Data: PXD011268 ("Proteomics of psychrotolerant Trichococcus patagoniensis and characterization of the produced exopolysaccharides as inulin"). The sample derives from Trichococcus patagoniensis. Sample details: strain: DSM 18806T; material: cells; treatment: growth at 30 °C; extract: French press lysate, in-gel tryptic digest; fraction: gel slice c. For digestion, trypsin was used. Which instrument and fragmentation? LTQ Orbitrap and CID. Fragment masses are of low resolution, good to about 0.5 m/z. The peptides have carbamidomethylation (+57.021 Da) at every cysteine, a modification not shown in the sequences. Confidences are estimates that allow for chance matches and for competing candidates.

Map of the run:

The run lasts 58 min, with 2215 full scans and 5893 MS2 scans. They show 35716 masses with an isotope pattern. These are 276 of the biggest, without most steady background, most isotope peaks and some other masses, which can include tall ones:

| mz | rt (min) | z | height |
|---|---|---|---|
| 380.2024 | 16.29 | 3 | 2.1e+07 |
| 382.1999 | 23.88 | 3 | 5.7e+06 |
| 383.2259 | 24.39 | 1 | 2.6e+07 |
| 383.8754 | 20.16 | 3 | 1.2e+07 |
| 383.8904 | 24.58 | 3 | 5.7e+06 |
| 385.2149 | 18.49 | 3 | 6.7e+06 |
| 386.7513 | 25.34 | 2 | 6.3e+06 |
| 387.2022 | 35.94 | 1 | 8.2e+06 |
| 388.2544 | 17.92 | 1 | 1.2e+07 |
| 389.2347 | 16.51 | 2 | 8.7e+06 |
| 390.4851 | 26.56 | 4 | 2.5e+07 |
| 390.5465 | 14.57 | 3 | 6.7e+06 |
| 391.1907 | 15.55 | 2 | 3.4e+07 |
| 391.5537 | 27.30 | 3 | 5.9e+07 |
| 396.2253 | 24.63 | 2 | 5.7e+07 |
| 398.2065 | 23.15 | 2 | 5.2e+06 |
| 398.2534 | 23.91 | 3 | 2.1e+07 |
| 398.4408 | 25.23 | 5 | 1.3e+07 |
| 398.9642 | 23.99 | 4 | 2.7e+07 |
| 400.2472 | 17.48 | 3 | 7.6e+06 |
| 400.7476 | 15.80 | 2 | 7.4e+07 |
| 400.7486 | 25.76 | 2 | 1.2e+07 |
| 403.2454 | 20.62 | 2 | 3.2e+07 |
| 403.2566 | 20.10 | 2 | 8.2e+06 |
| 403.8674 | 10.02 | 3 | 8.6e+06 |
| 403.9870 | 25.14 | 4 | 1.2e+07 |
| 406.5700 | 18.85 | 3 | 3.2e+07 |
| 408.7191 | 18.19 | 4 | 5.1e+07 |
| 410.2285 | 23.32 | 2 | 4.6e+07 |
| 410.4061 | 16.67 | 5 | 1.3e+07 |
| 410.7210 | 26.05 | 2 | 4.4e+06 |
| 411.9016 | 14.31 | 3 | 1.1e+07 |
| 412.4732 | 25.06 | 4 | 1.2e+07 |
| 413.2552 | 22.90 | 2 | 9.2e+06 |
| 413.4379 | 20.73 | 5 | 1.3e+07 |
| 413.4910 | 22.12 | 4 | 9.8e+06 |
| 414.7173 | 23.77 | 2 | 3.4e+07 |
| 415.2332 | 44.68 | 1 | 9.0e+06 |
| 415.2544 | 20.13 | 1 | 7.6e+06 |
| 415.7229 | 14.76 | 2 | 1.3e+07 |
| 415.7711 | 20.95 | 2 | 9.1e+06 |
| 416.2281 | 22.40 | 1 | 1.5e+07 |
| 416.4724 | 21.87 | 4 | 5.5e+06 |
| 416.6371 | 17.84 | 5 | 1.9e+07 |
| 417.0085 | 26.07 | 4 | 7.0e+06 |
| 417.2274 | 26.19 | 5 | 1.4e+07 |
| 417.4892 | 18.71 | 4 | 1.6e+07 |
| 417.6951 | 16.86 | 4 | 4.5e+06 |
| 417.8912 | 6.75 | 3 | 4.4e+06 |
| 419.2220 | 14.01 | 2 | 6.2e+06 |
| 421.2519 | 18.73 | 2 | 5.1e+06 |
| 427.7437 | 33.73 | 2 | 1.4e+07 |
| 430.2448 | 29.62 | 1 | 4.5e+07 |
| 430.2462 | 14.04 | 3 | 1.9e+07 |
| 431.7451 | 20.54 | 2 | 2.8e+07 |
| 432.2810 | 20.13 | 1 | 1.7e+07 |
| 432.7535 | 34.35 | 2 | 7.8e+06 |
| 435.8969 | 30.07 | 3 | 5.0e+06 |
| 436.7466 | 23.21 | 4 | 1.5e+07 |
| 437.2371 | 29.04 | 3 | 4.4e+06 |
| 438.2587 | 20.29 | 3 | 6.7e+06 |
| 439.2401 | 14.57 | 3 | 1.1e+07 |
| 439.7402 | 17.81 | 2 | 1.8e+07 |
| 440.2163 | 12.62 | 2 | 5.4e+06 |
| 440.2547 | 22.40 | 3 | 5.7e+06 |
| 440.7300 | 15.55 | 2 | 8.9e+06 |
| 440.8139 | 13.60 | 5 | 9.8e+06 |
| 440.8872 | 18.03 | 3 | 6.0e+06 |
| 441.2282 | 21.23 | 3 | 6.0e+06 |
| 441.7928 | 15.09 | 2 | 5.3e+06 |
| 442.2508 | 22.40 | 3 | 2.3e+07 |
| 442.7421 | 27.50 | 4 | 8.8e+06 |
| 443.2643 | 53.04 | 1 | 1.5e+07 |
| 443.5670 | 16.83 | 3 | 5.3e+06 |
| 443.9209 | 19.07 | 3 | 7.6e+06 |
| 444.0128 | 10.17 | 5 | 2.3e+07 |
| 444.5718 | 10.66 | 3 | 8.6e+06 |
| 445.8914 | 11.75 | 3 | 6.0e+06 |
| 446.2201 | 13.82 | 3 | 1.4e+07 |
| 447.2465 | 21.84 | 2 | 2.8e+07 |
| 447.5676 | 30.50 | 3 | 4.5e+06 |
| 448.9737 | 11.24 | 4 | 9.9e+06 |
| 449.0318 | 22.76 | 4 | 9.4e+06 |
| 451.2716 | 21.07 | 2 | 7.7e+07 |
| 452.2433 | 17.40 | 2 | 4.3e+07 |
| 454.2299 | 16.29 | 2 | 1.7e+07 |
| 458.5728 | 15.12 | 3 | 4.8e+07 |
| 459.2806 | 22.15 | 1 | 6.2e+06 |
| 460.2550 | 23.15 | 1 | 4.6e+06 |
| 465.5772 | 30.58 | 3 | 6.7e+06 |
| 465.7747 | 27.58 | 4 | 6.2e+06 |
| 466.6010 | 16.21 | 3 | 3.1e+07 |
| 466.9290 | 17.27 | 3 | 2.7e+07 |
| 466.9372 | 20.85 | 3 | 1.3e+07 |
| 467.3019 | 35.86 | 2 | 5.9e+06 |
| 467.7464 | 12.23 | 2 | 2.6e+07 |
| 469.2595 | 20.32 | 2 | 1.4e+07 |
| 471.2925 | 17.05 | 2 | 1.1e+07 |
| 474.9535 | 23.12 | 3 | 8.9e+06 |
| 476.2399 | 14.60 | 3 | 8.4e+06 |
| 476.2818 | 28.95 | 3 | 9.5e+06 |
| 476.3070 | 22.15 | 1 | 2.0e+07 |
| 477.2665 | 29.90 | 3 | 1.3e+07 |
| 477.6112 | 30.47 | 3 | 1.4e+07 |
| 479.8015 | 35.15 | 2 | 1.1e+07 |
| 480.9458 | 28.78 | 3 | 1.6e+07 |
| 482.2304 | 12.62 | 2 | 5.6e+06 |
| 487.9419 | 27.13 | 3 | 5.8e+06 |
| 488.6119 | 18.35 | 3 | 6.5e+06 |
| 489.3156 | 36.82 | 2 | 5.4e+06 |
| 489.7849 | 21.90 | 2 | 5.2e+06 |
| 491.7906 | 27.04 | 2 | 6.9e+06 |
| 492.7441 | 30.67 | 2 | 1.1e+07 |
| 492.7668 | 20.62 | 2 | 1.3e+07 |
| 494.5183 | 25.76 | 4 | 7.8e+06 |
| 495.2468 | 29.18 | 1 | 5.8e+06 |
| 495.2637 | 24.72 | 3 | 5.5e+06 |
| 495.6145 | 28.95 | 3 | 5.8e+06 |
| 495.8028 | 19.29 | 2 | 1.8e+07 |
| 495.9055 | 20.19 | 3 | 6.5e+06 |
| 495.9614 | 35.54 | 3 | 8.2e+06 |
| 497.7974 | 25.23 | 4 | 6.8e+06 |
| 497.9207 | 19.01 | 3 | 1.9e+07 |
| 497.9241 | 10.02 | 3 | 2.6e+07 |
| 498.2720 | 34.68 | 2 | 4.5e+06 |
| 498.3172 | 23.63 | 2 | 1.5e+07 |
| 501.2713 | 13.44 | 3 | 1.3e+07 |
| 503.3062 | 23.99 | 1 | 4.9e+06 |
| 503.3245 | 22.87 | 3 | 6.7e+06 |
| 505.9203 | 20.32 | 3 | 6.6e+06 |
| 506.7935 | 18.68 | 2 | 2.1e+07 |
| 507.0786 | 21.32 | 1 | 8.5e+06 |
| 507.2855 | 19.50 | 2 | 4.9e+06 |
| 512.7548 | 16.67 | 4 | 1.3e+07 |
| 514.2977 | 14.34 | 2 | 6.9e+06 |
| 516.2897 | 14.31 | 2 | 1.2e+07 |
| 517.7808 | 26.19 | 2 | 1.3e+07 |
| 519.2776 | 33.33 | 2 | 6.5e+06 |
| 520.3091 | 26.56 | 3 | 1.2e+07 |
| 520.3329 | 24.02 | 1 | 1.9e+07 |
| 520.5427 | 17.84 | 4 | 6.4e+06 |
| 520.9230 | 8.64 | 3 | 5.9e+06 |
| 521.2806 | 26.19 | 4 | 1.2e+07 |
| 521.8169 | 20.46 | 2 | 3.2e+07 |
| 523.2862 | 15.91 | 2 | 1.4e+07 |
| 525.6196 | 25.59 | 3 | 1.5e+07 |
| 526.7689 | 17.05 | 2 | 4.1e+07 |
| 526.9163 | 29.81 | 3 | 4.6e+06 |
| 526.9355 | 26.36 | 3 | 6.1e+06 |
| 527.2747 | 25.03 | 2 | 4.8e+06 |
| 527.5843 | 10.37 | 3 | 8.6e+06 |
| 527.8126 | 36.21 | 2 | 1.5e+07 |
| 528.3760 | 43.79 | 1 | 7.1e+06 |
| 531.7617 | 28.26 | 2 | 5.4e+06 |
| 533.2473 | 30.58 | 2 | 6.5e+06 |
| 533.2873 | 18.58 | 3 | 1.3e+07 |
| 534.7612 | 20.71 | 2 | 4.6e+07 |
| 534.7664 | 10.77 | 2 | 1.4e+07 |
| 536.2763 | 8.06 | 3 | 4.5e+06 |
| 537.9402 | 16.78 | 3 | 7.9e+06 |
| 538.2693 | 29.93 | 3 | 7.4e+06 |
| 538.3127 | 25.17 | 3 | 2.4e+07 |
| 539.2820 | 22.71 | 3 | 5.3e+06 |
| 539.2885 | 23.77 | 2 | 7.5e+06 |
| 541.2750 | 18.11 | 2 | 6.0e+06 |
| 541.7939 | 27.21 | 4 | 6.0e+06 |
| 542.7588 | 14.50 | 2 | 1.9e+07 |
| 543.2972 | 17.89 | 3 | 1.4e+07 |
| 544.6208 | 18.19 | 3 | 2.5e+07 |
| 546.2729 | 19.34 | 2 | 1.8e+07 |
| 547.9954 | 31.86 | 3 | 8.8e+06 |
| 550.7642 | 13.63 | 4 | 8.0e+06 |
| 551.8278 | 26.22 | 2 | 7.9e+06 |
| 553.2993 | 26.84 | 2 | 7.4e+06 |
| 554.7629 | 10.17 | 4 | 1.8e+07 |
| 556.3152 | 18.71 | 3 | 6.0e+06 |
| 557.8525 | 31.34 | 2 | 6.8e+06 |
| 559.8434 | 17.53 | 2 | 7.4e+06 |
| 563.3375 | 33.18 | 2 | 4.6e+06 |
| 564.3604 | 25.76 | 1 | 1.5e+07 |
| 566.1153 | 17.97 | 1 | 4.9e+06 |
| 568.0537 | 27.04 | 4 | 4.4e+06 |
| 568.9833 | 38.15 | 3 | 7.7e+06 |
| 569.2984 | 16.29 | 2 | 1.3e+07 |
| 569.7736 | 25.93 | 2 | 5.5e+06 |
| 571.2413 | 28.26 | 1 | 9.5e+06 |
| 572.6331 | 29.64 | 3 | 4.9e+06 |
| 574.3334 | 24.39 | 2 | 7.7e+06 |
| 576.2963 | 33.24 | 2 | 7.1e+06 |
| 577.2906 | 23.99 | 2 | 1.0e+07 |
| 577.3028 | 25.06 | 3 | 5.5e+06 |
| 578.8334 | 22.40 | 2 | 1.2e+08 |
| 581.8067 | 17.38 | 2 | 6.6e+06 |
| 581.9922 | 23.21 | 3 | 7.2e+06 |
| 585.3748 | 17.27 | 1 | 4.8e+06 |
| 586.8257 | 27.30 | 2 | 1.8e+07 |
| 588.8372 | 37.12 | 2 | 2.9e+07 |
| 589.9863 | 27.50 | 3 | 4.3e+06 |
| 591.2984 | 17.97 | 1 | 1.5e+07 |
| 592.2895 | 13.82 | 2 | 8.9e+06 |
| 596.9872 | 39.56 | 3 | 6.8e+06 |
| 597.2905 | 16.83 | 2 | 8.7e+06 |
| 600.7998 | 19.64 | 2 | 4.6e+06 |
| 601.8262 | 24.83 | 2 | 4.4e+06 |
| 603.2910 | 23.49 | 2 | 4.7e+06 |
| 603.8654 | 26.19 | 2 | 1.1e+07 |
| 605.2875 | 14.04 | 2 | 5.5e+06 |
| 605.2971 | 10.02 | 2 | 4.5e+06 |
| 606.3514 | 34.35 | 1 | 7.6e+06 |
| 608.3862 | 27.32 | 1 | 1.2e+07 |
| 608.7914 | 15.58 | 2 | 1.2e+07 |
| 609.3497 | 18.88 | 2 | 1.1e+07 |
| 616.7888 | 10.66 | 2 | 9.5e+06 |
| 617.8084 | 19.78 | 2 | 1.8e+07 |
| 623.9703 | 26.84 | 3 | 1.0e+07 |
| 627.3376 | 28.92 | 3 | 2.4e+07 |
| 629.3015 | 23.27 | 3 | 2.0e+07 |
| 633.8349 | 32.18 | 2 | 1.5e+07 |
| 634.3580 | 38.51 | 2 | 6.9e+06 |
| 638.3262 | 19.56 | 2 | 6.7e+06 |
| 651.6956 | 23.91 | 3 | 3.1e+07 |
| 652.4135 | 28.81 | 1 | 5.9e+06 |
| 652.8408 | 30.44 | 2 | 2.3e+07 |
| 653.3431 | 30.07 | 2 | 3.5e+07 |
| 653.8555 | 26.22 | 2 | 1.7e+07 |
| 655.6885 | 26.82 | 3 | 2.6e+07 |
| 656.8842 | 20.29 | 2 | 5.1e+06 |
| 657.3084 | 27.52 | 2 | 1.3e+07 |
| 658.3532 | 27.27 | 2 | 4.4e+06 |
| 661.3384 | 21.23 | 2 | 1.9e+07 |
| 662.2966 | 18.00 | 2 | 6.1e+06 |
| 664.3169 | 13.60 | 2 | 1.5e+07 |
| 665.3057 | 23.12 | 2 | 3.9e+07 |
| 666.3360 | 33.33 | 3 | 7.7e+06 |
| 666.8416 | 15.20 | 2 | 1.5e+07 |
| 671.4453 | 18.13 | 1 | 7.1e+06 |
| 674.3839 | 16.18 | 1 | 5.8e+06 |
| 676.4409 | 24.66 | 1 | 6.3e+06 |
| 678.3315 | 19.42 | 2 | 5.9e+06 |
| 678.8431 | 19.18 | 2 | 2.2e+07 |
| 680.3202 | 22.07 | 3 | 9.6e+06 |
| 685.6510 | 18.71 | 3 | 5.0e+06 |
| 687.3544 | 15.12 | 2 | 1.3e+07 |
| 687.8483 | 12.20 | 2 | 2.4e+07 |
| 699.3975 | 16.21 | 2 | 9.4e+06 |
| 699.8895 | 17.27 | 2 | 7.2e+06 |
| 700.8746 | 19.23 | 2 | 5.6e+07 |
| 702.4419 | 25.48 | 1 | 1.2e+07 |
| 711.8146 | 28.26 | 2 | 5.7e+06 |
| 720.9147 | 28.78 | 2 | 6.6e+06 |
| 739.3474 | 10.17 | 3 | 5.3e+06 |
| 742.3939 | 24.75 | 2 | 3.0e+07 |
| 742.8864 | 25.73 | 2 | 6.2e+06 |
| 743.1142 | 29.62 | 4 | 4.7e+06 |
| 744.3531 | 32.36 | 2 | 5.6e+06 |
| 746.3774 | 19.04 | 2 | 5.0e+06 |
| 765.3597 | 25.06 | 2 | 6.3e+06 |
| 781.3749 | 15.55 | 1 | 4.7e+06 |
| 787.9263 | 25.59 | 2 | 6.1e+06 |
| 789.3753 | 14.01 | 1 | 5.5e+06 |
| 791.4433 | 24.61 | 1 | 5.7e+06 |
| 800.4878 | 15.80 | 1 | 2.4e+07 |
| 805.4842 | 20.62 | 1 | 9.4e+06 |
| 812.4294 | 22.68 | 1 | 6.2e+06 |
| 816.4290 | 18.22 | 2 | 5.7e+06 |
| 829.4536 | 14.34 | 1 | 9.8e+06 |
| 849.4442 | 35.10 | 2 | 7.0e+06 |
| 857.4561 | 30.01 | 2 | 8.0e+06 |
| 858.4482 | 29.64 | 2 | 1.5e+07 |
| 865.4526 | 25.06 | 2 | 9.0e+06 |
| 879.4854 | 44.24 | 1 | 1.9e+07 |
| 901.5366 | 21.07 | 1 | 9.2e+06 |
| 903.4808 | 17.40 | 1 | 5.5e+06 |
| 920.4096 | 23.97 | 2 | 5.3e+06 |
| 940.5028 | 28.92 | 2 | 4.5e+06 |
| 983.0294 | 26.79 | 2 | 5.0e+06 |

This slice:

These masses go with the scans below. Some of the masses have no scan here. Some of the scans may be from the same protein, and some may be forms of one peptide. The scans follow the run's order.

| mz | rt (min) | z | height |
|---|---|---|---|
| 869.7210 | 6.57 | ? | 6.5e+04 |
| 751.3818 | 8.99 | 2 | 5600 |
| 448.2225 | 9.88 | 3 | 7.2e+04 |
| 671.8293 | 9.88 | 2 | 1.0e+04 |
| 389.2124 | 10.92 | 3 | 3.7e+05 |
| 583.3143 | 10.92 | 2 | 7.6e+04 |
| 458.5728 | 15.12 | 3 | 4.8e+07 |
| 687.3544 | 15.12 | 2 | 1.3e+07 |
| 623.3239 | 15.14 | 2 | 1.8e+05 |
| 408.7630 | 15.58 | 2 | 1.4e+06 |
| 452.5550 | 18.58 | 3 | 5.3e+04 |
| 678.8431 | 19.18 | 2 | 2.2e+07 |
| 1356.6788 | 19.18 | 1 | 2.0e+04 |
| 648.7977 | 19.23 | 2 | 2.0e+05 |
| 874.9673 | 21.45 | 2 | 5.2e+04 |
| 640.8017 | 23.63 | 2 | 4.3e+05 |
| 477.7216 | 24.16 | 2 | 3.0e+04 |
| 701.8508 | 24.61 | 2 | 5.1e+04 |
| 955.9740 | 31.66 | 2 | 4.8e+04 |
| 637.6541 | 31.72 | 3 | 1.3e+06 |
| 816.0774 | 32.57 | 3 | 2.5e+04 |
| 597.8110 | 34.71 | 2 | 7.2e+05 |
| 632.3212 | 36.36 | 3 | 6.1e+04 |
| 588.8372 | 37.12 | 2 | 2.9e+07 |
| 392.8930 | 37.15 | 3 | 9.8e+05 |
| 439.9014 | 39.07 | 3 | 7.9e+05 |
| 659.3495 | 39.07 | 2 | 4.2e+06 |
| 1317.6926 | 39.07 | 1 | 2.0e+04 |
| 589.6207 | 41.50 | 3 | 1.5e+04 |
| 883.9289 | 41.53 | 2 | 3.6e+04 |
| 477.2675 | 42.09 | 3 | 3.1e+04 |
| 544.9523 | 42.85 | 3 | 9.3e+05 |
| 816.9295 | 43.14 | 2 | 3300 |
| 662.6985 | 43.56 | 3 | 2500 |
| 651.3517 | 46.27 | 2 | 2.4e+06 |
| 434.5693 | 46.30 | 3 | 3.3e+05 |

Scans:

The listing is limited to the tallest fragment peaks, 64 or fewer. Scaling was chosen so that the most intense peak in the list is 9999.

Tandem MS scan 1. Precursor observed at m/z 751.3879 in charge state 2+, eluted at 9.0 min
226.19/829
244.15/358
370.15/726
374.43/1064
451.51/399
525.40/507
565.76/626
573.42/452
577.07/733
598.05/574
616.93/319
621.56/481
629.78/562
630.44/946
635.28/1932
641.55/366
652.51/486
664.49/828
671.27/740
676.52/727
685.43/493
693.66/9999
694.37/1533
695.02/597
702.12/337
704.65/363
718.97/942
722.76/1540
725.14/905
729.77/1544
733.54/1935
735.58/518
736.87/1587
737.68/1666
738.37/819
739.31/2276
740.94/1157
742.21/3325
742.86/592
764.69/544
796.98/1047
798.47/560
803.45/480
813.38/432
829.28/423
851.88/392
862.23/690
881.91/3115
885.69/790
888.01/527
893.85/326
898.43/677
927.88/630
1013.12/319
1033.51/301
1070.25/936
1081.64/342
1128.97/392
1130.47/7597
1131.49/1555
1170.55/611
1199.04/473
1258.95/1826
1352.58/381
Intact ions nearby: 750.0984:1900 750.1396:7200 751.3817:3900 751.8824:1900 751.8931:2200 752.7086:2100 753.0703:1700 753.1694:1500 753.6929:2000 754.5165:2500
Peak labels: 374.43 y(3) +AQR | 704.65 y(7) | 1130.47 y(11) | 1258.95 y(12) +K | 244.15 b(2) +DK | 685.43 b(6) | 798.47 b(7) +L | 885.69 b(8) +S | 664.49 b(13) 2+ | 226.19 b(2)-H2O | 451.51 b(4)-H2O | 742.21 p-H2O 2+ | 1131.49 y(11) iso1
What it could be:
1. DKKPSELSGGEAQR - 99%

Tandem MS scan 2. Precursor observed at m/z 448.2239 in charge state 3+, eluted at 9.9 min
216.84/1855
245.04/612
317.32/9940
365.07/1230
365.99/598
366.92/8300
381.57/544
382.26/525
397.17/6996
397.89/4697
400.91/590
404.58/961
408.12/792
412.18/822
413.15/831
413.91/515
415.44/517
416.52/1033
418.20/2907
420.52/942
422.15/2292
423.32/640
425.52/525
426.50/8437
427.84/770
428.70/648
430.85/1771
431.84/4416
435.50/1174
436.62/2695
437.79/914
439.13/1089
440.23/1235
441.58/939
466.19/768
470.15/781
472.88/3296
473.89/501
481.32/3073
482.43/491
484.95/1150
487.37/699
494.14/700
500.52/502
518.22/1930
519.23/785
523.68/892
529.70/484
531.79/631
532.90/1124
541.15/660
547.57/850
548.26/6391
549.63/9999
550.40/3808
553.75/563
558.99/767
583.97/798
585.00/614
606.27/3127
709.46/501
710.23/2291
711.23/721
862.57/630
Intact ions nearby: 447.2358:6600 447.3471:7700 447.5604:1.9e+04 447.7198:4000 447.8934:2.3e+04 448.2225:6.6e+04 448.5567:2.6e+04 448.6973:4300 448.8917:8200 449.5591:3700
Peak labels: 418.20 y(3) +NER | 317.32 y(5) 2+ +SK | 862.57 y(7) +ND | 431.84 y(7) 2+ | 549.63 y(9) 2+ +HV | 366.92 y(9) 3+ | 606.27 y(10) 2+ +I | 404.58 y(10) 3+ | 245.04 b(2) +MI | 382.26 b(3) +H | 710.23 b(6) +VND | 481.32 b(4) or y(8) 2+ | 711.23 b(6) iso1
What it could be:
1. MIHVNDSKNER - 99%

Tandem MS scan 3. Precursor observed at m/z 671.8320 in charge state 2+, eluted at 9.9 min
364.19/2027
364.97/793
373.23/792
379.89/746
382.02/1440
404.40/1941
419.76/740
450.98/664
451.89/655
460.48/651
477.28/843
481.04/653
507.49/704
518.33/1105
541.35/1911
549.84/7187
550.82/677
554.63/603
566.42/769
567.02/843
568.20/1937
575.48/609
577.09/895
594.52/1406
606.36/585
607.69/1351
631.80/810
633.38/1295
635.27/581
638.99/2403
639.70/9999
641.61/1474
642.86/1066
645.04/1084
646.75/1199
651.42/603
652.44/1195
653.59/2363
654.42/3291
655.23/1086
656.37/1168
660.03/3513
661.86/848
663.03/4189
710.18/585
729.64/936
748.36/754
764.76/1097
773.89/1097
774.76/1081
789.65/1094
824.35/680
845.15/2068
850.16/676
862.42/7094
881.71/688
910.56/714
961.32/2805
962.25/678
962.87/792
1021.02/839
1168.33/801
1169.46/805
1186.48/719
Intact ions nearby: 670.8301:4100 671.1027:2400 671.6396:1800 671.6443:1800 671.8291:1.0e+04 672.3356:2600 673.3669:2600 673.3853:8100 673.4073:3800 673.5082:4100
Same neutral mass as scan 2, in a different charge state and at about the same time. Shared peaks include scan 2's b(3), b(6), y(7), y(9) 2+ and y(10) 2+.
Peak labels: 633.38 y(5) | 748.36 y(6) +D | 862.42 y(7) +N | 961.32 y(8) +V | 549.84 y(9) 2+ +H | 606.36 y(10) 2+ +I | 382.02 b(3) +MIH | 710.18 b(6) +VND | 1168.33 b(10) | 364.19 b(3)-H2O | 577.09 b(5)-H2O | 663.03 p-H2O 2+ | 962.25 y(8) iso1
What it could be:
1. MIHVNDSKNER - 99%

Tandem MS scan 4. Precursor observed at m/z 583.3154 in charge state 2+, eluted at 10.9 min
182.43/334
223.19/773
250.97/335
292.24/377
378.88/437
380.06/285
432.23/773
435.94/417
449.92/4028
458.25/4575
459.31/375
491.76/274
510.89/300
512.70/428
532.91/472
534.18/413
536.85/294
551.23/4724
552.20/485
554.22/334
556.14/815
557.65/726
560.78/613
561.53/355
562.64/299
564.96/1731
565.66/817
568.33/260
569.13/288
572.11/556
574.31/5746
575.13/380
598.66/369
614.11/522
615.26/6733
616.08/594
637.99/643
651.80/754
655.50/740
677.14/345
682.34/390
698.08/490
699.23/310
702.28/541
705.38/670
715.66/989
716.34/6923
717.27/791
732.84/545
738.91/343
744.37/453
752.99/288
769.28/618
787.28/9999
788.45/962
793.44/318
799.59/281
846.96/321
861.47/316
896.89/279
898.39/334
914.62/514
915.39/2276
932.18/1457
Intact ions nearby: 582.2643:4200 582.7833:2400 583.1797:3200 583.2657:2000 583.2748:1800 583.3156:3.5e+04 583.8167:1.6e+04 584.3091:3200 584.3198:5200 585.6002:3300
Peak labels: 615.26 y(6) | 716.34 y(7) +T | 787.28 y(8) +A | 915.39 y(9) +K | 458.25 y(9) 2+ | 250.97 b(2) +SY | 449.92 b(4) +KA | 551.23 b(5) +T | 705.38 b(7) +PG | 932.18 b(9) +NI | 769.28 y(8)-H2O | 898.39 y(9)-NH3 | 432.23 b(4)-H2O | 534.18 b(5)-NH3 | 574.31 p-H2O 2+ | 552.20 b(5) iso1 | 616.08 y(6) iso1 | 717.27 y(7) iso1 | 788.45 y(8) iso1
What it could be:
1. SYKATPGNISK - 99%

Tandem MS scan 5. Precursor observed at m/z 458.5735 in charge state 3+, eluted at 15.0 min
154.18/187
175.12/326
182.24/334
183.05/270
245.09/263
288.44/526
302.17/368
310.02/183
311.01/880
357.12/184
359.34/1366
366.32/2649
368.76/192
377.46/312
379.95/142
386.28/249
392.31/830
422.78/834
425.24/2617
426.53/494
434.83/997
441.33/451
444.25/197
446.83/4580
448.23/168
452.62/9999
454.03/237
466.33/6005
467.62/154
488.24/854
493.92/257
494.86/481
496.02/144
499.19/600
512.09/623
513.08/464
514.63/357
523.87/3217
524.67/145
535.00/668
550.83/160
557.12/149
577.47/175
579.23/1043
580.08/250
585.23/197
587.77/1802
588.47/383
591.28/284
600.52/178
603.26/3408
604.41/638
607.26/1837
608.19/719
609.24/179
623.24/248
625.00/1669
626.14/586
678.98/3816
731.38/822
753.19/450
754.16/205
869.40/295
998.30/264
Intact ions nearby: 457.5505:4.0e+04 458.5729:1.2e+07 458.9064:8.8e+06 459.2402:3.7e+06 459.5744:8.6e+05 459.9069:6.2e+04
Peak labels: 175.12 y(1) +R | 359.34 y(3) +AI | 488.24 y(4) +E | 603.26 y(5) +D | 302.17 y(5) 2+ | 731.38 y(6) +K | 366.32 y(6) 2+ | 422.78 y(7) 2+ +I | 466.33 y(8) 2+ +S | 523.87 y(9) 2+ +D | 587.77 y(10) 2+ +Q | 392.31 y(10) 3+ | 623.24 y(11) 2+ +A | 311.01 b(3)-NH3 | 425.24 b(4)-H2O | 512.09 b(5)-H2O | 869.40 b(8)-NH3 | 434.83 b(8)-H2O 2+ | 579.23 y(10)-NH3 2+ or y(10)-H2O 2+ | 452.62 p-H2O 3+ | 604.41 y(5) iso1
What it could be:
1. QAQDSIKDEAIR - 99%

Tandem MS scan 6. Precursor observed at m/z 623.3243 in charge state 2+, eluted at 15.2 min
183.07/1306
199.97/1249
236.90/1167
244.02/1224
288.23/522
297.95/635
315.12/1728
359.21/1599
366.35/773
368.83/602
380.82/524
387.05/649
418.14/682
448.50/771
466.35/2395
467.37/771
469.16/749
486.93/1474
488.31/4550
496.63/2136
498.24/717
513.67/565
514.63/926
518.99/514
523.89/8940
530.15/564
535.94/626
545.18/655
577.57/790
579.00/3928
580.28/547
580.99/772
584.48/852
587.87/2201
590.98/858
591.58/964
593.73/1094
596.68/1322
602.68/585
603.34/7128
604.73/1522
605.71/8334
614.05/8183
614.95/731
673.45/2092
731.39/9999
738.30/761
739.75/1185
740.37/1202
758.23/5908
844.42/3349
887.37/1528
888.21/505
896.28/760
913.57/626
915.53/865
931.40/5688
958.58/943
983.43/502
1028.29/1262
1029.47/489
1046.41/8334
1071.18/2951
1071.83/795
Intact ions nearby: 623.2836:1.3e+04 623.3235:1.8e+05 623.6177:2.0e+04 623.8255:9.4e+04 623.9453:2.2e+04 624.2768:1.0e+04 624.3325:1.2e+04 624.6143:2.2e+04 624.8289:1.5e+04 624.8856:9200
Relative to scan 5, the neutral mass is about 128.06 Da lighter. The two peak together, so the shorter may have broken off the longer in the ion source. Shared peaks include scan 5's y(3), y(4), y(5), y(6), y(6) 2+, y(8) 2+, y(9) 2+ and y(10) 2+.
Peak labels: 288.23 y(2) +IR | 359.21 y(3) +A | 488.31 y(4) +E | 603.34 y(5) +D | 731.39 y(6) +K | 366.35 y(6) 2+ | 844.42 y(7) +I | 931.40 y(8) +S | 466.35 y(8) 2+ | 1046.41 y(9) +D | 523.89 y(9) 2+ | 587.87 y(10) 2+ +Q | 199.97 b(2) +AQ | 315.12 b(3) +D | 758.23 b(7) | 887.37 b(8) +E | 958.58 b(9) +A | 913.57 y(8)-H2O | 183.07 b(2)-NH3 | 297.95 b(3)-NH3 | 498.24 b(5)-NH3 | 740.37 b(7)-H2O | 614.05 p-H2O 2+ | 888.21 b(8) iso1
What it could be:
1. AQDSIKDEAIR - 99%

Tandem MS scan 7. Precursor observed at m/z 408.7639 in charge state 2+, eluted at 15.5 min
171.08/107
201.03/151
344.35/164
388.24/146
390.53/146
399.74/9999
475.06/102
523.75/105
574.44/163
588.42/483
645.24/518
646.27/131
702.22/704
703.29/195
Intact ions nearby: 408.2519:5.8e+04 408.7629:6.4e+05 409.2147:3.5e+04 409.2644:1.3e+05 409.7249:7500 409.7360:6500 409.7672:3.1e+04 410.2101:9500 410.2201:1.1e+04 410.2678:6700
Peak labels: 588.42 y(5) | 399.74 p-H2O 2+
What it could be:
1. EVSILKK - 95%

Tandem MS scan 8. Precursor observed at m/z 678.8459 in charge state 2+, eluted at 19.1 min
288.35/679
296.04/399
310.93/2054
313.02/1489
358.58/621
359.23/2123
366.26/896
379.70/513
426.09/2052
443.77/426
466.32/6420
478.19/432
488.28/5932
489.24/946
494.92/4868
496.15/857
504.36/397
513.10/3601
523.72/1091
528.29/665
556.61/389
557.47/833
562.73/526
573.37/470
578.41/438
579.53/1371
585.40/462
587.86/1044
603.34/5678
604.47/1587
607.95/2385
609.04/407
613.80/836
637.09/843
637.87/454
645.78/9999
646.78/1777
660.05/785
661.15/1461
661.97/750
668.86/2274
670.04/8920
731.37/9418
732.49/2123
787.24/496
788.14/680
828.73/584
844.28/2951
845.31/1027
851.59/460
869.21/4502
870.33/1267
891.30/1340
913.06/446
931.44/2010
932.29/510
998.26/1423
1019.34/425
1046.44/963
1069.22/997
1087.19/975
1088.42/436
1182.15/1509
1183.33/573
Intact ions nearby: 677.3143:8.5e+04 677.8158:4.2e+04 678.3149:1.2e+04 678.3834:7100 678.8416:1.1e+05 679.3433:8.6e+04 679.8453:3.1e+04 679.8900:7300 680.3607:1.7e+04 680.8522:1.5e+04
Relative to scan 5, the neutral mass is about 17.02 Da lighter. Shared peaks include scan 5's y(3), y(4), y(5), y(6), y(6) 2+, y(8) 2+, y(9) 2+ and y(10) 2+.
Peak labels: 288.35 y(2) +IR | 359.23 y(3) +A | 488.28 y(4) +E | 603.34 y(5) +D | 731.37 y(6) +K | 366.26 y(6) 2+ | 844.28 y(7) +I | 931.44 y(8) +S | 466.32 y(8) 2+ | 1046.44 y(9) +D | 523.72 y(9) 2+ | 587.86 y(10) 2+ +Q | 310.93 b(3) +(-17.03)-QAQ | 426.09 b(4) +D | 513.10 b(5) +S | 869.21 b(8) +IKD | 998.26 b(9) +E | 1069.22 b(10) +A | 494.92 b(5)-H2O | 670.04 p-H2O 2+ | 489.24 y(4) iso1 | 604.47 y(5) iso1 | 732.49 y(6) iso1 | 845.31 y(7) iso1 | 870.33 b(8) iso1 | 932.29 y(8) iso1
What it could be:
1. (-17.03)-QAQDSIKDEAIR - 99%

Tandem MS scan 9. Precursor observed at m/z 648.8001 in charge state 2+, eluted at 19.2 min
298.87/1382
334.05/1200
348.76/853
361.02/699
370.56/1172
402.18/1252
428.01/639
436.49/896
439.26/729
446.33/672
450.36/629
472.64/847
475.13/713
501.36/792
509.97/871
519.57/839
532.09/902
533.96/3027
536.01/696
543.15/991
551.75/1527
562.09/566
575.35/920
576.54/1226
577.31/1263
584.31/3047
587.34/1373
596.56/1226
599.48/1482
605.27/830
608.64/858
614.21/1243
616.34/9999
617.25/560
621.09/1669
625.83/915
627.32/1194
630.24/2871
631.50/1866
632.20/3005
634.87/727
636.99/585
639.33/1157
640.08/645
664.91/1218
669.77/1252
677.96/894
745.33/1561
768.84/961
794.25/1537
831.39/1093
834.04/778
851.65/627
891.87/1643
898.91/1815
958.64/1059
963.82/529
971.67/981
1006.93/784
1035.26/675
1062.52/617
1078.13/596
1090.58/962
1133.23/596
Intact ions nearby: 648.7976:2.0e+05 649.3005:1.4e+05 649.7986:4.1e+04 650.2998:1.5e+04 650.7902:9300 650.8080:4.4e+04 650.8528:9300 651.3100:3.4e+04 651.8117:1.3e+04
Peak labels: 446.33 y(4) | 632.20 y(6) +EG | 745.33 y(7) +I | 575.35 y(11) 2+ | 334.05 b(3) +M(+15.99)AD | 794.25 b(7) | 614.21 y(6)-H2O
What it could be:
1. M(+15.99)ADAFIEGNQGK - 99%

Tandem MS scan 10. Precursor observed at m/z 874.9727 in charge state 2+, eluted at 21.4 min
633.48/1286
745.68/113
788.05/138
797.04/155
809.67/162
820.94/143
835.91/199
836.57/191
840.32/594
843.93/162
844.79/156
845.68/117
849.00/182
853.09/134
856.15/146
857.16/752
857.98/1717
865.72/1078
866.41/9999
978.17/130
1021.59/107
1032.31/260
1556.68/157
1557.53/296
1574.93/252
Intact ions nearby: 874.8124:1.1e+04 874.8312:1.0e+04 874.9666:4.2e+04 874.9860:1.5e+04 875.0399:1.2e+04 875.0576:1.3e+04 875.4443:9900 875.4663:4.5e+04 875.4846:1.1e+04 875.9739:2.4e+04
Peak labels: 633.48 y(11) 2+ | 1574.93 b(14) | 866.41 p-H2O 2+
What it could be:
1. QLLEAGVHFGHQTRR - 60%

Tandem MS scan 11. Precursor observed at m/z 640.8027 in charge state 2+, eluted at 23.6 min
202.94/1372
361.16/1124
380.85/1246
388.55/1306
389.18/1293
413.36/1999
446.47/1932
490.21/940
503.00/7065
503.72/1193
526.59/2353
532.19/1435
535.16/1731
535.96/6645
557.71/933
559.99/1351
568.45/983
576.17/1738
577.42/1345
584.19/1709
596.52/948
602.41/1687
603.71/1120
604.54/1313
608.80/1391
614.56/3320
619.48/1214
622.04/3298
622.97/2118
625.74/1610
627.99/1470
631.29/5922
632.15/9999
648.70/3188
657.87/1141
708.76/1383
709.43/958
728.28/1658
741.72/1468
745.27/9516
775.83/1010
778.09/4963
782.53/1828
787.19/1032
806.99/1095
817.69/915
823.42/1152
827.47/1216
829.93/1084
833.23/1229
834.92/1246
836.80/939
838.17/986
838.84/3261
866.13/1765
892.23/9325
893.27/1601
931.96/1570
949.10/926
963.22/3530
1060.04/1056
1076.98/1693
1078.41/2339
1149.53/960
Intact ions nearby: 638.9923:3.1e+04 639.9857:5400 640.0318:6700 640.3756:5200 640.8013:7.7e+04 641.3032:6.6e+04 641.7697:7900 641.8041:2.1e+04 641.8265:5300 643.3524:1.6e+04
Relative to scan 9, the neutral mass is about 15.99 Da lighter. Recurring here: scan 9's y(6) and y(7). Shifted by that mass: that scan's b(7) to 778.09.
Peak labels: 503.00 y(5) | 632.15 y(6) +E | 745.27 y(7) +I | 892.23 y(8) +F | 446.47 y(8) 2+ | 963.22 y(9) +A | 1078.41 y(10) +D | 1149.53 y(11) +A | 202.94 b(2) +MA | 535.96 b(5) +DAF | 778.09 b(7) +IE | 949.10 b(9) +GN | 893.27 y(8) iso1
What it could be:
1. MADAFIEGNQGK - 99%

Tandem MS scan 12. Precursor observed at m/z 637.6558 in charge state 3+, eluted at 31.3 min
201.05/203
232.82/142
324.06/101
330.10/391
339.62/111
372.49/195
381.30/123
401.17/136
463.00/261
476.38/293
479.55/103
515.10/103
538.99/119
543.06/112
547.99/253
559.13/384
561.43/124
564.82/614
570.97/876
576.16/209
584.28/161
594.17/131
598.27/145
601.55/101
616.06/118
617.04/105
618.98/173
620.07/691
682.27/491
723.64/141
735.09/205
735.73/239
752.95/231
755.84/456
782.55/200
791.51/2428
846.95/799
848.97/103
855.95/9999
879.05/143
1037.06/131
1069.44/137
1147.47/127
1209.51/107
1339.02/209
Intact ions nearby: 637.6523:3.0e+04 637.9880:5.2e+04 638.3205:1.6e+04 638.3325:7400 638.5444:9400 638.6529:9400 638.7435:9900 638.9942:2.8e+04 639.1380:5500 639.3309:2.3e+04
Peak labels: 682.27 y(12) 2+ | 755.84 y(13) 2+ +M(+15.99) | 791.51 y(14) 2+ +A | 855.95 y(15) 2+ +E | 570.97 y(15) 3+ | 201.05 b(2) +SI | 330.10 b(3) +E | 547.99 b(5) +AM(+15.99) | 846.95 y(15)-H2O 2+
What it could be:
1. SIEAM(+15.99)SEDGTFELLPKK - 99%

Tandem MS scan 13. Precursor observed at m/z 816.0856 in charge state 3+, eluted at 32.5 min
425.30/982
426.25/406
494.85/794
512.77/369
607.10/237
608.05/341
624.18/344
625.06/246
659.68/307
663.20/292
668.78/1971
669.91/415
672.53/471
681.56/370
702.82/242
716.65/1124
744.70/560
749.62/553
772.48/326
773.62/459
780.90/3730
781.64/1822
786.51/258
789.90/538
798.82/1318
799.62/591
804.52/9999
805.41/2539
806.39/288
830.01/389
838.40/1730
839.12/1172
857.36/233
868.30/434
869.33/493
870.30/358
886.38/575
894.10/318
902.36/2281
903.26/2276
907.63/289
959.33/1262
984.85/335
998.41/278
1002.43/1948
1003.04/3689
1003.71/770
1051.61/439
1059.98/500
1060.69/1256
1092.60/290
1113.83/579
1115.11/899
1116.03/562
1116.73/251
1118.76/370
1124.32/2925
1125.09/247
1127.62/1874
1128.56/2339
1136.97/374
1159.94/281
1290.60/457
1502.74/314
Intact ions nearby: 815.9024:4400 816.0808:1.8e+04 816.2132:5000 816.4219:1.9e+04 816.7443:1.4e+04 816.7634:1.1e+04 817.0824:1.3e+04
Relative to scan 5, the neutral mass is about 1072.54 Da heavier. Moved by the same mass, divided by the ion's charge: that scan's y(5) 2+ to 838.40 (y(14) 2+ here), y(6) 2+ to 902.36 (y(15) 2+ here), y(7) 2+ to 959.33 (y(16) 2+ here), y(10) 2+ to 1124.32 (y(19) 2+ here).
Peak labels: 716.65 y(12) 2+ | 780.90 y(13) 2+ +E | 838.40 y(14) 2+ +D | 902.36 y(15) 2+ +K | 959.33 y(16) 2+ +I | 1124.32 y(19) 2+ +QDS | 886.38 b(8) | 1115.11 y(19)-H2O 2+ | 425.30 b(4)-H2O | 869.33 b(8)-NH3 | 998.41 b(9)-NH3 | 1127.62 b(20)-H2O 2+
What it could be:
1. QAQDSIKDEAIRSGQFFVNHR - 99%

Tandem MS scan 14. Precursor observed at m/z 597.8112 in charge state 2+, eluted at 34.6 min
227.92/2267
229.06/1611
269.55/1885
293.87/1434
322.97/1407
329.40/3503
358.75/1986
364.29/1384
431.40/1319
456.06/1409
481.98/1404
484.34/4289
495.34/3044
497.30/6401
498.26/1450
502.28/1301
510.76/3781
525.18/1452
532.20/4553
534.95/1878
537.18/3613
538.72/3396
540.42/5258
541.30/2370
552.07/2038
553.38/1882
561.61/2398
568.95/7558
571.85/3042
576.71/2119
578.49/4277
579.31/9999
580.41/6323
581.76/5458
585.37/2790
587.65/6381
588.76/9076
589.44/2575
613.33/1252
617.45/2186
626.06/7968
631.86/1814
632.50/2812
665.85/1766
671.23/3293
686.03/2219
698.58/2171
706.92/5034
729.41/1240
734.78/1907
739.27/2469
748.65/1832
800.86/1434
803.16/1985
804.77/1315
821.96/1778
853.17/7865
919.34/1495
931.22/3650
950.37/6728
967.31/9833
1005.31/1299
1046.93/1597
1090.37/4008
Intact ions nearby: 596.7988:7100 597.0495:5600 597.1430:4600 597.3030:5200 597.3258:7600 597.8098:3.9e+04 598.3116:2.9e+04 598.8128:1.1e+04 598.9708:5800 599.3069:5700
Peak labels: 497.30 y(4) | 626.06 y(5) +E | 739.27 y(6) +I | 853.17 y(7) +N | 967.31 y(8) +N | 484.34 y(8) 2+ | 227.92 b(2) +NI | 456.06 b(4) +NN | 568.95 b(5) +I | 552.07 b(5)-NH3 | 588.76 p-H2O 2+ | 498.26 y(4) iso1
What it could be:
1. NINNIEDIIH - 99%

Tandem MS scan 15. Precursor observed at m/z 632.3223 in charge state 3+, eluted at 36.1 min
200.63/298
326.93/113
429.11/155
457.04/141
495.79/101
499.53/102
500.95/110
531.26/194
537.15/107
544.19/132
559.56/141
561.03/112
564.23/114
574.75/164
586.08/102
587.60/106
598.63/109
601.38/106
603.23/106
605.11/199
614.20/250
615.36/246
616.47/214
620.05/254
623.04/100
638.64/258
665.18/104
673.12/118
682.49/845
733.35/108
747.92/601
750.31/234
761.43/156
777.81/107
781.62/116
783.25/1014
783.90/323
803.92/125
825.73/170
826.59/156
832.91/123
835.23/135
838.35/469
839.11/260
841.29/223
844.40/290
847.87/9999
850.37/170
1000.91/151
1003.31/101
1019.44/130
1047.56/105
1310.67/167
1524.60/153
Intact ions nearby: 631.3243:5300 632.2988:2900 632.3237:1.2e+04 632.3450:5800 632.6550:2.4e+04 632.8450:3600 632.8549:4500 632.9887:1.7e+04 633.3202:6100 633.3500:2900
Compared with scan 12, the neutral mass is about 16.00 Da lighter. The peaks in common include scan 12's y(12) 2+. Shifted by that mass, divided by the ion's charge: that scan's y(13) 2+ to 747.92, y(14) 2+ to 783.25, y(15) 2+ to 847.87.
Peak labels: 638.64 y(11) 2+ | 682.49 y(12) 2+ +S | 747.92 y(13) 2+ +M | 783.25 y(14) 2+ +A | 847.87 y(15) 2+ +E
What it could be:
1. SIEAMSEDGTFELLPKK - 90%

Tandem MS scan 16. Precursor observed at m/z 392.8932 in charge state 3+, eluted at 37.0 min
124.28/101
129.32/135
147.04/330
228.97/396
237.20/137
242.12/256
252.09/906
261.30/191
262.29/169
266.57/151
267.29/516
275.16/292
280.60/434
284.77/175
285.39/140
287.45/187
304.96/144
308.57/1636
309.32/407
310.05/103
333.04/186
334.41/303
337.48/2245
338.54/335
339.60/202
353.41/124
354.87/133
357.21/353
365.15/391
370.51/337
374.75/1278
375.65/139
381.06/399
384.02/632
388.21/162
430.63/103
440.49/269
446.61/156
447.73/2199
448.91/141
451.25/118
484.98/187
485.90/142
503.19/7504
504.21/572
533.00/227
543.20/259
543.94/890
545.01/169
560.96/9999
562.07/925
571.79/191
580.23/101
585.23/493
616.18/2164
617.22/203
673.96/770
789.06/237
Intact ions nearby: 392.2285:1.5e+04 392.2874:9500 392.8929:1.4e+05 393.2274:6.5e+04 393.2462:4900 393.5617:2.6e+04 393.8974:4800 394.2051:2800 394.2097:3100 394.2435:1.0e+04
Peak labels: 147.04 y(1) +K | 252.09 y(4) 2+ +DLQ | 616.18 y(5) +I | 308.57 y(5) 2+ | 365.15 y(6) 2+ +I | 447.73 b(4) | 560.96 b(5) +I | 337.48 b(6) 2+ +I | 789.06 b(7) +D | 503.19 y(4) or y(8) 2+ | 448.91 b(4) iso1 | 562.07 b(5) iso1 | 617.22 y(5) iso1
What it could be:
1. NGIYIIDLQK - 99%

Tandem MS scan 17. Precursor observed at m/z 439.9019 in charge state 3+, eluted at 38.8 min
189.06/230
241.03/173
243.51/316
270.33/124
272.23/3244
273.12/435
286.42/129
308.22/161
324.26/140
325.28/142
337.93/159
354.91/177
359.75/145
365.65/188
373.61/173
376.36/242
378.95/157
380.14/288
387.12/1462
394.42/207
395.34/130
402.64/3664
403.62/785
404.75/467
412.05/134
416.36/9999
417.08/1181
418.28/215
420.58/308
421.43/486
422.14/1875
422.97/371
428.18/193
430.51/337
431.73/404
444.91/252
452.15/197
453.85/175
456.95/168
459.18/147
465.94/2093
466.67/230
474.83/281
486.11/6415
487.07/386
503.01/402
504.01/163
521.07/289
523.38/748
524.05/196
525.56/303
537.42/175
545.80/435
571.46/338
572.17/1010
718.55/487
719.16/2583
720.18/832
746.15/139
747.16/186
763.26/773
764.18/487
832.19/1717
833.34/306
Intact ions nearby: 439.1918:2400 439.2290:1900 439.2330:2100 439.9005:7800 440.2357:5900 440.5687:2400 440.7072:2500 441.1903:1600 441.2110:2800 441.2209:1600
Peak labels: 272.23 y(2) +PR | 387.12 y(3) +D | 486.11 y(4) +V | 719.16 b(6) | 832.19 b(7) +I | 416.36 b(7) 2+ | 465.94 b(8) 2+ +V | 572.17 b(5) or b(10) 2+ | 487.07 y(4) iso1 | 720.18 b(6) iso1 | 833.34 b(7) iso1
What it could be:
1. IPDVM(+15.99)FIVDPR - 95%

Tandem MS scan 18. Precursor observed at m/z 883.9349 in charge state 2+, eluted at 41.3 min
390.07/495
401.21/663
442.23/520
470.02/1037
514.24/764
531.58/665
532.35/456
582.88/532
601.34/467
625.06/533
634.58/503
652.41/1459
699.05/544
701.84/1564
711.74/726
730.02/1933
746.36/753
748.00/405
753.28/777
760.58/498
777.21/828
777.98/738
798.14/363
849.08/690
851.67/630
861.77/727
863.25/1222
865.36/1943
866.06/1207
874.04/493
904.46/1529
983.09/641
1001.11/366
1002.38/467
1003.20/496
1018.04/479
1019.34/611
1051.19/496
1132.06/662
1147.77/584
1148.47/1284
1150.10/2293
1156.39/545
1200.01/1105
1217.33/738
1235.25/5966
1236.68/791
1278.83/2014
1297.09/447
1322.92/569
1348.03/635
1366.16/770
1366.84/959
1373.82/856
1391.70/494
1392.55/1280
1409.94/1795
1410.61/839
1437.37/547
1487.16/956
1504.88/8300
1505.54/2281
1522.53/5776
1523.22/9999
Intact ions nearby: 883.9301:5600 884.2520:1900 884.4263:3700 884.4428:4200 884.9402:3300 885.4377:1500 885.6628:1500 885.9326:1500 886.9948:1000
Peak labels: 470.02 y(4) | 746.36 y(6) +FE | 904.46 y(8) +GT | 1019.34 y(9) +D | 1148.47 y(10) +E | 1235.25 y(11) +S | 1366.84 y(12) +M | 401.21 b(4) | 863.25 b(8) | 1410.61 b(13) | 1002.38 y(9)-NH3 | 514.24 b(5)-H2O | 601.34 b(6)-H2O | 730.02 b(7)-H2O | 1003.20 b(10)-H2O | 1392.55 b(13)-H2O | 1505.54 b(14)-H2O
What it could be:
1. SIEAMSEDGTFELLPK - 99%

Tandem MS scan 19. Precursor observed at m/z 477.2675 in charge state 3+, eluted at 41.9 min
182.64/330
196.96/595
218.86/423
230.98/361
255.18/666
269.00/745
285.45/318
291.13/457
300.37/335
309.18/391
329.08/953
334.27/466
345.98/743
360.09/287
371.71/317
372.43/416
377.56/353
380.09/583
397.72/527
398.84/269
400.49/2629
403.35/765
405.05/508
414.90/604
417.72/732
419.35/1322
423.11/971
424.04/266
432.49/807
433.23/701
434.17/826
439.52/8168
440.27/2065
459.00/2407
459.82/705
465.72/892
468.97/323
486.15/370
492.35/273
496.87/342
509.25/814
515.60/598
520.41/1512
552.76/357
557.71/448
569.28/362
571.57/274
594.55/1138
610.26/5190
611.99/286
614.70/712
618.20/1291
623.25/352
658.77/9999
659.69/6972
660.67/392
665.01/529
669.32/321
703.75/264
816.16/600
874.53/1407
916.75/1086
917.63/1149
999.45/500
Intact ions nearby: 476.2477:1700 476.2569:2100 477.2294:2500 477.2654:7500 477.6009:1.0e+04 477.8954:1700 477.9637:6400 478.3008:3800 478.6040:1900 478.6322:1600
Peak labels: 400.49 y(3) +PRK | 515.60 y(4) +D | 874.53 y(7) +FIV | 610.26 y(10) 2+ +DVM | 658.77 y(11) 2+ +P
What it could be:
1. IPDVMFIVDPRK - 98%

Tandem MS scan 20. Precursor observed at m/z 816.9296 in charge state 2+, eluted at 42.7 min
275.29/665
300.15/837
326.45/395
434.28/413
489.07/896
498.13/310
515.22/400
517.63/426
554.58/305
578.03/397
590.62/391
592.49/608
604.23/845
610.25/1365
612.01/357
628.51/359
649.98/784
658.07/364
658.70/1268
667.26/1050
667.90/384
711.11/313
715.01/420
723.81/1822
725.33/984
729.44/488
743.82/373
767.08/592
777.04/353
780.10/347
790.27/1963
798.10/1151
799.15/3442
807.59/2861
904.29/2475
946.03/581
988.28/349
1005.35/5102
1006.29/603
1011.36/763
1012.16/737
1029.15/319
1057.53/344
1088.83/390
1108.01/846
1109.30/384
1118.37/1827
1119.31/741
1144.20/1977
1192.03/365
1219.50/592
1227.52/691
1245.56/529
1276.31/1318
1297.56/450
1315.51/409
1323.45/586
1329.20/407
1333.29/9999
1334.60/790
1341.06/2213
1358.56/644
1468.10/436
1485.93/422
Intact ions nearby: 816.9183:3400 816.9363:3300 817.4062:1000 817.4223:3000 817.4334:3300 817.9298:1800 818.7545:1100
Peak labels: 489.07 y(4) | 604.23 y(5) +D | 790.27 y(6) +W | 904.29 y(7) +N | 1005.35 y(8) +T | 1118.37 y(9) +L | 1219.50 y(10) +T | 1276.31 y(11) +G | 1333.29 y(12) +G | 667.26 y(12) 2+ | 723.81 y(13) 2+ +L | 300.15 b(2) +WL | 515.22 b(5) +GGT | 1029.15 b(9) | 1144.20 b(10) +D | 1245.56 b(11) +T | 1358.56 b(12) +I | 988.28 y(8)-NH3 | 1315.51 y(12)-H2O | 711.11 b(7)-H2O | 1011.36 b(9)-H2O | 1227.52 b(11)-H2O | 610.25 b(6)-H2O or y(10) 2+ | 807.59 p-H2O 2+ | 1006.29 y(8) iso1 | 1119.31 y(9) iso1
What it could be:
1. WLGGTLTNWDTIQK - 99%

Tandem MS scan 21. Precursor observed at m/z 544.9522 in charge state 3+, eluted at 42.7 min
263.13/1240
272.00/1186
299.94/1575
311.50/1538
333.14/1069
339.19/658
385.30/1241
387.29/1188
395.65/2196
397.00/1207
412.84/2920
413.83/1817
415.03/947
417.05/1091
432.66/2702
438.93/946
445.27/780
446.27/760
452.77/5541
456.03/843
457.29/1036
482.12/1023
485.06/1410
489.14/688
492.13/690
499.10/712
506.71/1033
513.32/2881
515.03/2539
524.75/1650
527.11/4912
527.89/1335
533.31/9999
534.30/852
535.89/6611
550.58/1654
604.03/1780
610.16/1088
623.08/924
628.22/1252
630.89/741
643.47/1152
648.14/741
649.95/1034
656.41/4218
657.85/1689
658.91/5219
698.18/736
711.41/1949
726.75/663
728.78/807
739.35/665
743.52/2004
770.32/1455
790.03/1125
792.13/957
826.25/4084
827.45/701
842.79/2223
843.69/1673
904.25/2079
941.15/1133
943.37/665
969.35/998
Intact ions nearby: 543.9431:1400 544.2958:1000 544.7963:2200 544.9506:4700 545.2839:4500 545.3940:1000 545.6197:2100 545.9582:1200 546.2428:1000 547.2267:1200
Same neutral mass as scan 20, in a different charge state and at about the same time. Recurring here: scan 20's b(2), y(4), y(5), y(6) and y(7).
Peak labels: 489.14 y(4) | 604.03 y(5) +D | 790.03 y(6) +W | 395.65 y(6) 2+ | 904.25 y(7) +N | 452.77 y(7) 2+ | 299.94 b(2) +WL | 628.22 b(6) | 623.08 b(11) 2+ | 272.00 a(2) | 515.03 b(5) or b(9) 2+ | 610.16 y(10) 2+ or b(6)-H2O
What it could be:
1. WLGGTLTNWDTIQK - 99%

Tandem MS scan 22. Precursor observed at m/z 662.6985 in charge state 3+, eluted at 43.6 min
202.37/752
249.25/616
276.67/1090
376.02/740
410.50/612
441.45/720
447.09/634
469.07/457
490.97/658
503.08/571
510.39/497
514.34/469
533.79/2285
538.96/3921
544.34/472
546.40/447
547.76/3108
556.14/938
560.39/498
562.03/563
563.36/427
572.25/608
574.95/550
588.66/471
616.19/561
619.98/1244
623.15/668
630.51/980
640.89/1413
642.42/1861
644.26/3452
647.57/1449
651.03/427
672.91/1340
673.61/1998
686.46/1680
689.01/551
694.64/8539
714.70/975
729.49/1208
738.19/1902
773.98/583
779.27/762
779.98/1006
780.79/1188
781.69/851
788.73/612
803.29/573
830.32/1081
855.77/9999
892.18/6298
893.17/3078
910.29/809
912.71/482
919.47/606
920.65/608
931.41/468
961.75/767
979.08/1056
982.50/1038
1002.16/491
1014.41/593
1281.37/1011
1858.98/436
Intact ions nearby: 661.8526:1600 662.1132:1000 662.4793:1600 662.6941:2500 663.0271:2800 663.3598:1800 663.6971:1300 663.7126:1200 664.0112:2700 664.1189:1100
Peak labels: 616.19 y(5) | 729.49 y(6) +I | 892.18 y(7) +Y | 588.66 y(10) 2+ +NGI | 855.77 y(14) 2+ | 276.67 b(2) +YI | 490.97 b(8) 2+ | 547.76 b(9) 2+ +I | 619.98 b(10)-H2O 2+ | 538.96 b(9)-H2O 2+ or b(9)-NH3 2+ | 893.17 y(7) iso1
What it could be:
1. YIFTERNGIYIIDLQK - 99%

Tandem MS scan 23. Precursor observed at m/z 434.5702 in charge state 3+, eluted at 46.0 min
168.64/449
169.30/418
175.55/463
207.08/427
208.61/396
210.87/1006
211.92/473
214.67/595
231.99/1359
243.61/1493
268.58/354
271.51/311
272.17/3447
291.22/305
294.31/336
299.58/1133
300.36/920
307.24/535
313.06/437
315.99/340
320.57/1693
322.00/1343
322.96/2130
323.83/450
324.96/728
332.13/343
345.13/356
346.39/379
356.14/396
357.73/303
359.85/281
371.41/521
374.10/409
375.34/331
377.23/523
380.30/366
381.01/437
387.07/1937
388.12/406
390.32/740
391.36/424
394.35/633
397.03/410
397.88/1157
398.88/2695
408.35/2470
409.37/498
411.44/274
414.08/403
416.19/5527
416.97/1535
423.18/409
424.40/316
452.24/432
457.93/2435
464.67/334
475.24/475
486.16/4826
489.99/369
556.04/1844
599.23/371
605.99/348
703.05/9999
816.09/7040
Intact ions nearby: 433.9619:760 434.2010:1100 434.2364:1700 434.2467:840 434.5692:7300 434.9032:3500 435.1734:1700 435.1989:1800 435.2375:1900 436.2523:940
Compared with scan 17, this peptide measures about 16.00 Da lighter. Shared peaks include that scan's y(2), y(3) and y(4). Shifted by that mass, divided by the ion's charge: that scan's b(6) to 703.05, b(7) to 816.09, b(7) 2+ to 408.35, b(8) 2+ to 457.93.
Peak labels: 272.17 y(2) +PR | 387.07 y(3) +D | 486.16 y(4) +V | 243.61 y(4) 2+ | 599.23 y(5) +I | 210.87 b(2) +IP | 556.04 b(5) +DVM | 703.05 b(6) +F | 816.09 b(7) +I | 408.35 b(7) 2+ | 457.93 b(8) 2+ +V | 388.12 y(3) iso1
What it could be:
1. IPDVMFIVDPR - 98%

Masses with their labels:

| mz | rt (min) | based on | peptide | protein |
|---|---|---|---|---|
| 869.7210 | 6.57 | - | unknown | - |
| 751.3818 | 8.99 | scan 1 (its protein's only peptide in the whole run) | DKKPSELSGGEAQR | ABC-type quaternary amine transporter (A0A2T5I7J2) (rests on one peptide) |
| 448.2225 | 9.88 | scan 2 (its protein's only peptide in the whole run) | MIHVNDSKNER | nfo (rests on one peptide) |
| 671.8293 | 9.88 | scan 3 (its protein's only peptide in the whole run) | MIHVNDSKNER | nfo (rests on one peptide) |
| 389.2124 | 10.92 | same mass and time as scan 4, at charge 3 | SYKATPGNISK | Uncharacterized membrane protein YgaE (UPF0421/DUF939 family) (A0A2T5IQH2) |
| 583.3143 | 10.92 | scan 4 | SYKATPGNISK | Uncharacterized membrane protein YgaE (UPF0421/DUF939 family) (A0A2T5IQH2) |
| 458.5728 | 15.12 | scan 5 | QAQDSIKDEAIR | rpsB |
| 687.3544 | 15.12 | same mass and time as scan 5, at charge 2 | QAQDSIKDEAIR | rpsB |
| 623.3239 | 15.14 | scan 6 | AQDSIKDEAIR | rpsB |
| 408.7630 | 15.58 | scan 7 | EVSILKK | rpsB |
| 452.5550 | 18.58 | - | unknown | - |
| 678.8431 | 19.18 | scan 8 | (-17.03)-QAQDSIKDEAIR | rpsB |
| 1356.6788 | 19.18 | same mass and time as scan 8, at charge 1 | (-17.03)-QAQDSIKDEAIR | rpsB |
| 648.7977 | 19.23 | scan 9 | M(+15.99)ADAFIEGNQGK | rpsB |
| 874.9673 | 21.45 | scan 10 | QLLEAGVHFGHQTRR (uncertain) | rpsB, if the peptide is right |
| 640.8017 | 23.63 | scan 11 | MADAFIEGNQGK | rpsB |
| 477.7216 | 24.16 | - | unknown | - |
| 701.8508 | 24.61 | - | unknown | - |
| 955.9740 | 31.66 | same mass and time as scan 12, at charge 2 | SIEAM(+15.99)SEDGTFELLPKK | rpsB |
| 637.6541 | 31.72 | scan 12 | SIEAM(+15.99)SEDGTFELLPKK | rpsB |
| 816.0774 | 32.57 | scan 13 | QAQDSIKDEAIRSGQFFVNHR | rpsB |
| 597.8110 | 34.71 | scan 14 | NINNIEDIIH | Uncharacterized membrane protein YgaE (UPF0421/DUF939 family) (A0A2T5IQH2) |
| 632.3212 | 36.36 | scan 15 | SIEAMSEDGTFELLPKK | rpsB |
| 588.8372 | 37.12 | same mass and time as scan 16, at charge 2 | NGIYIIDLQK | rpsB |
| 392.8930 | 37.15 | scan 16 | NGIYIIDLQK | rpsB |
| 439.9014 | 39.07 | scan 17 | IPDVM(+15.99)FIVDPR | rpsB |
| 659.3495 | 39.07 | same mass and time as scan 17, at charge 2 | IPDVM(+15.99)FIVDPR | rpsB |
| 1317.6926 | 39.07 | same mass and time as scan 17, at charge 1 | IPDVM(+15.99)FIVDPR | rpsB |
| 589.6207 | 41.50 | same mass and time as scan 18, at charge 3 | SIEAMSEDGTFELLPK | rpsB |
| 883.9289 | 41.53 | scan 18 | SIEAMSEDGTFELLPK | rpsB |
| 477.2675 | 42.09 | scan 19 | IPDVMFIVDPRK | rpsB |
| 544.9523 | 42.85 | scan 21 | WLGGTLTNWDTIQK | rpsB |
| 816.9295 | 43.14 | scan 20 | WLGGTLTNWDTIQK | rpsB |
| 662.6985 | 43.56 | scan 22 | YIFTERNGIYIIDLQK | rpsB |
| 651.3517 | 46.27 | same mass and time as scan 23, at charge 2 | IPDVMFIVDPR | rpsB |
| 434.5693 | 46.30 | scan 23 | IPDVMFIVDPR | rpsB |

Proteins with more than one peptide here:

- Scans 4 and 14: 2 peptides of Uncharacterized membrane protein YgaE (UPF0421/DUF939 family) (C8U37_102175, A0A2T5IQH2). These scans cover residues 345-365 of its 365 residues.
- Scans 5, 6, 7, 8, 9, 11, 12, 13, 15, 16, 17, 18, 19, 20, 21, 22 and 23: 12 peptides of Small ribosomal subunit protein uS2 (rpsB, A0A2T5IKB4). These scans cover residues 30-45, 75-109, 116-139, 157-168 and 217-228 of its 261 residues. Scan 10 may belong here too.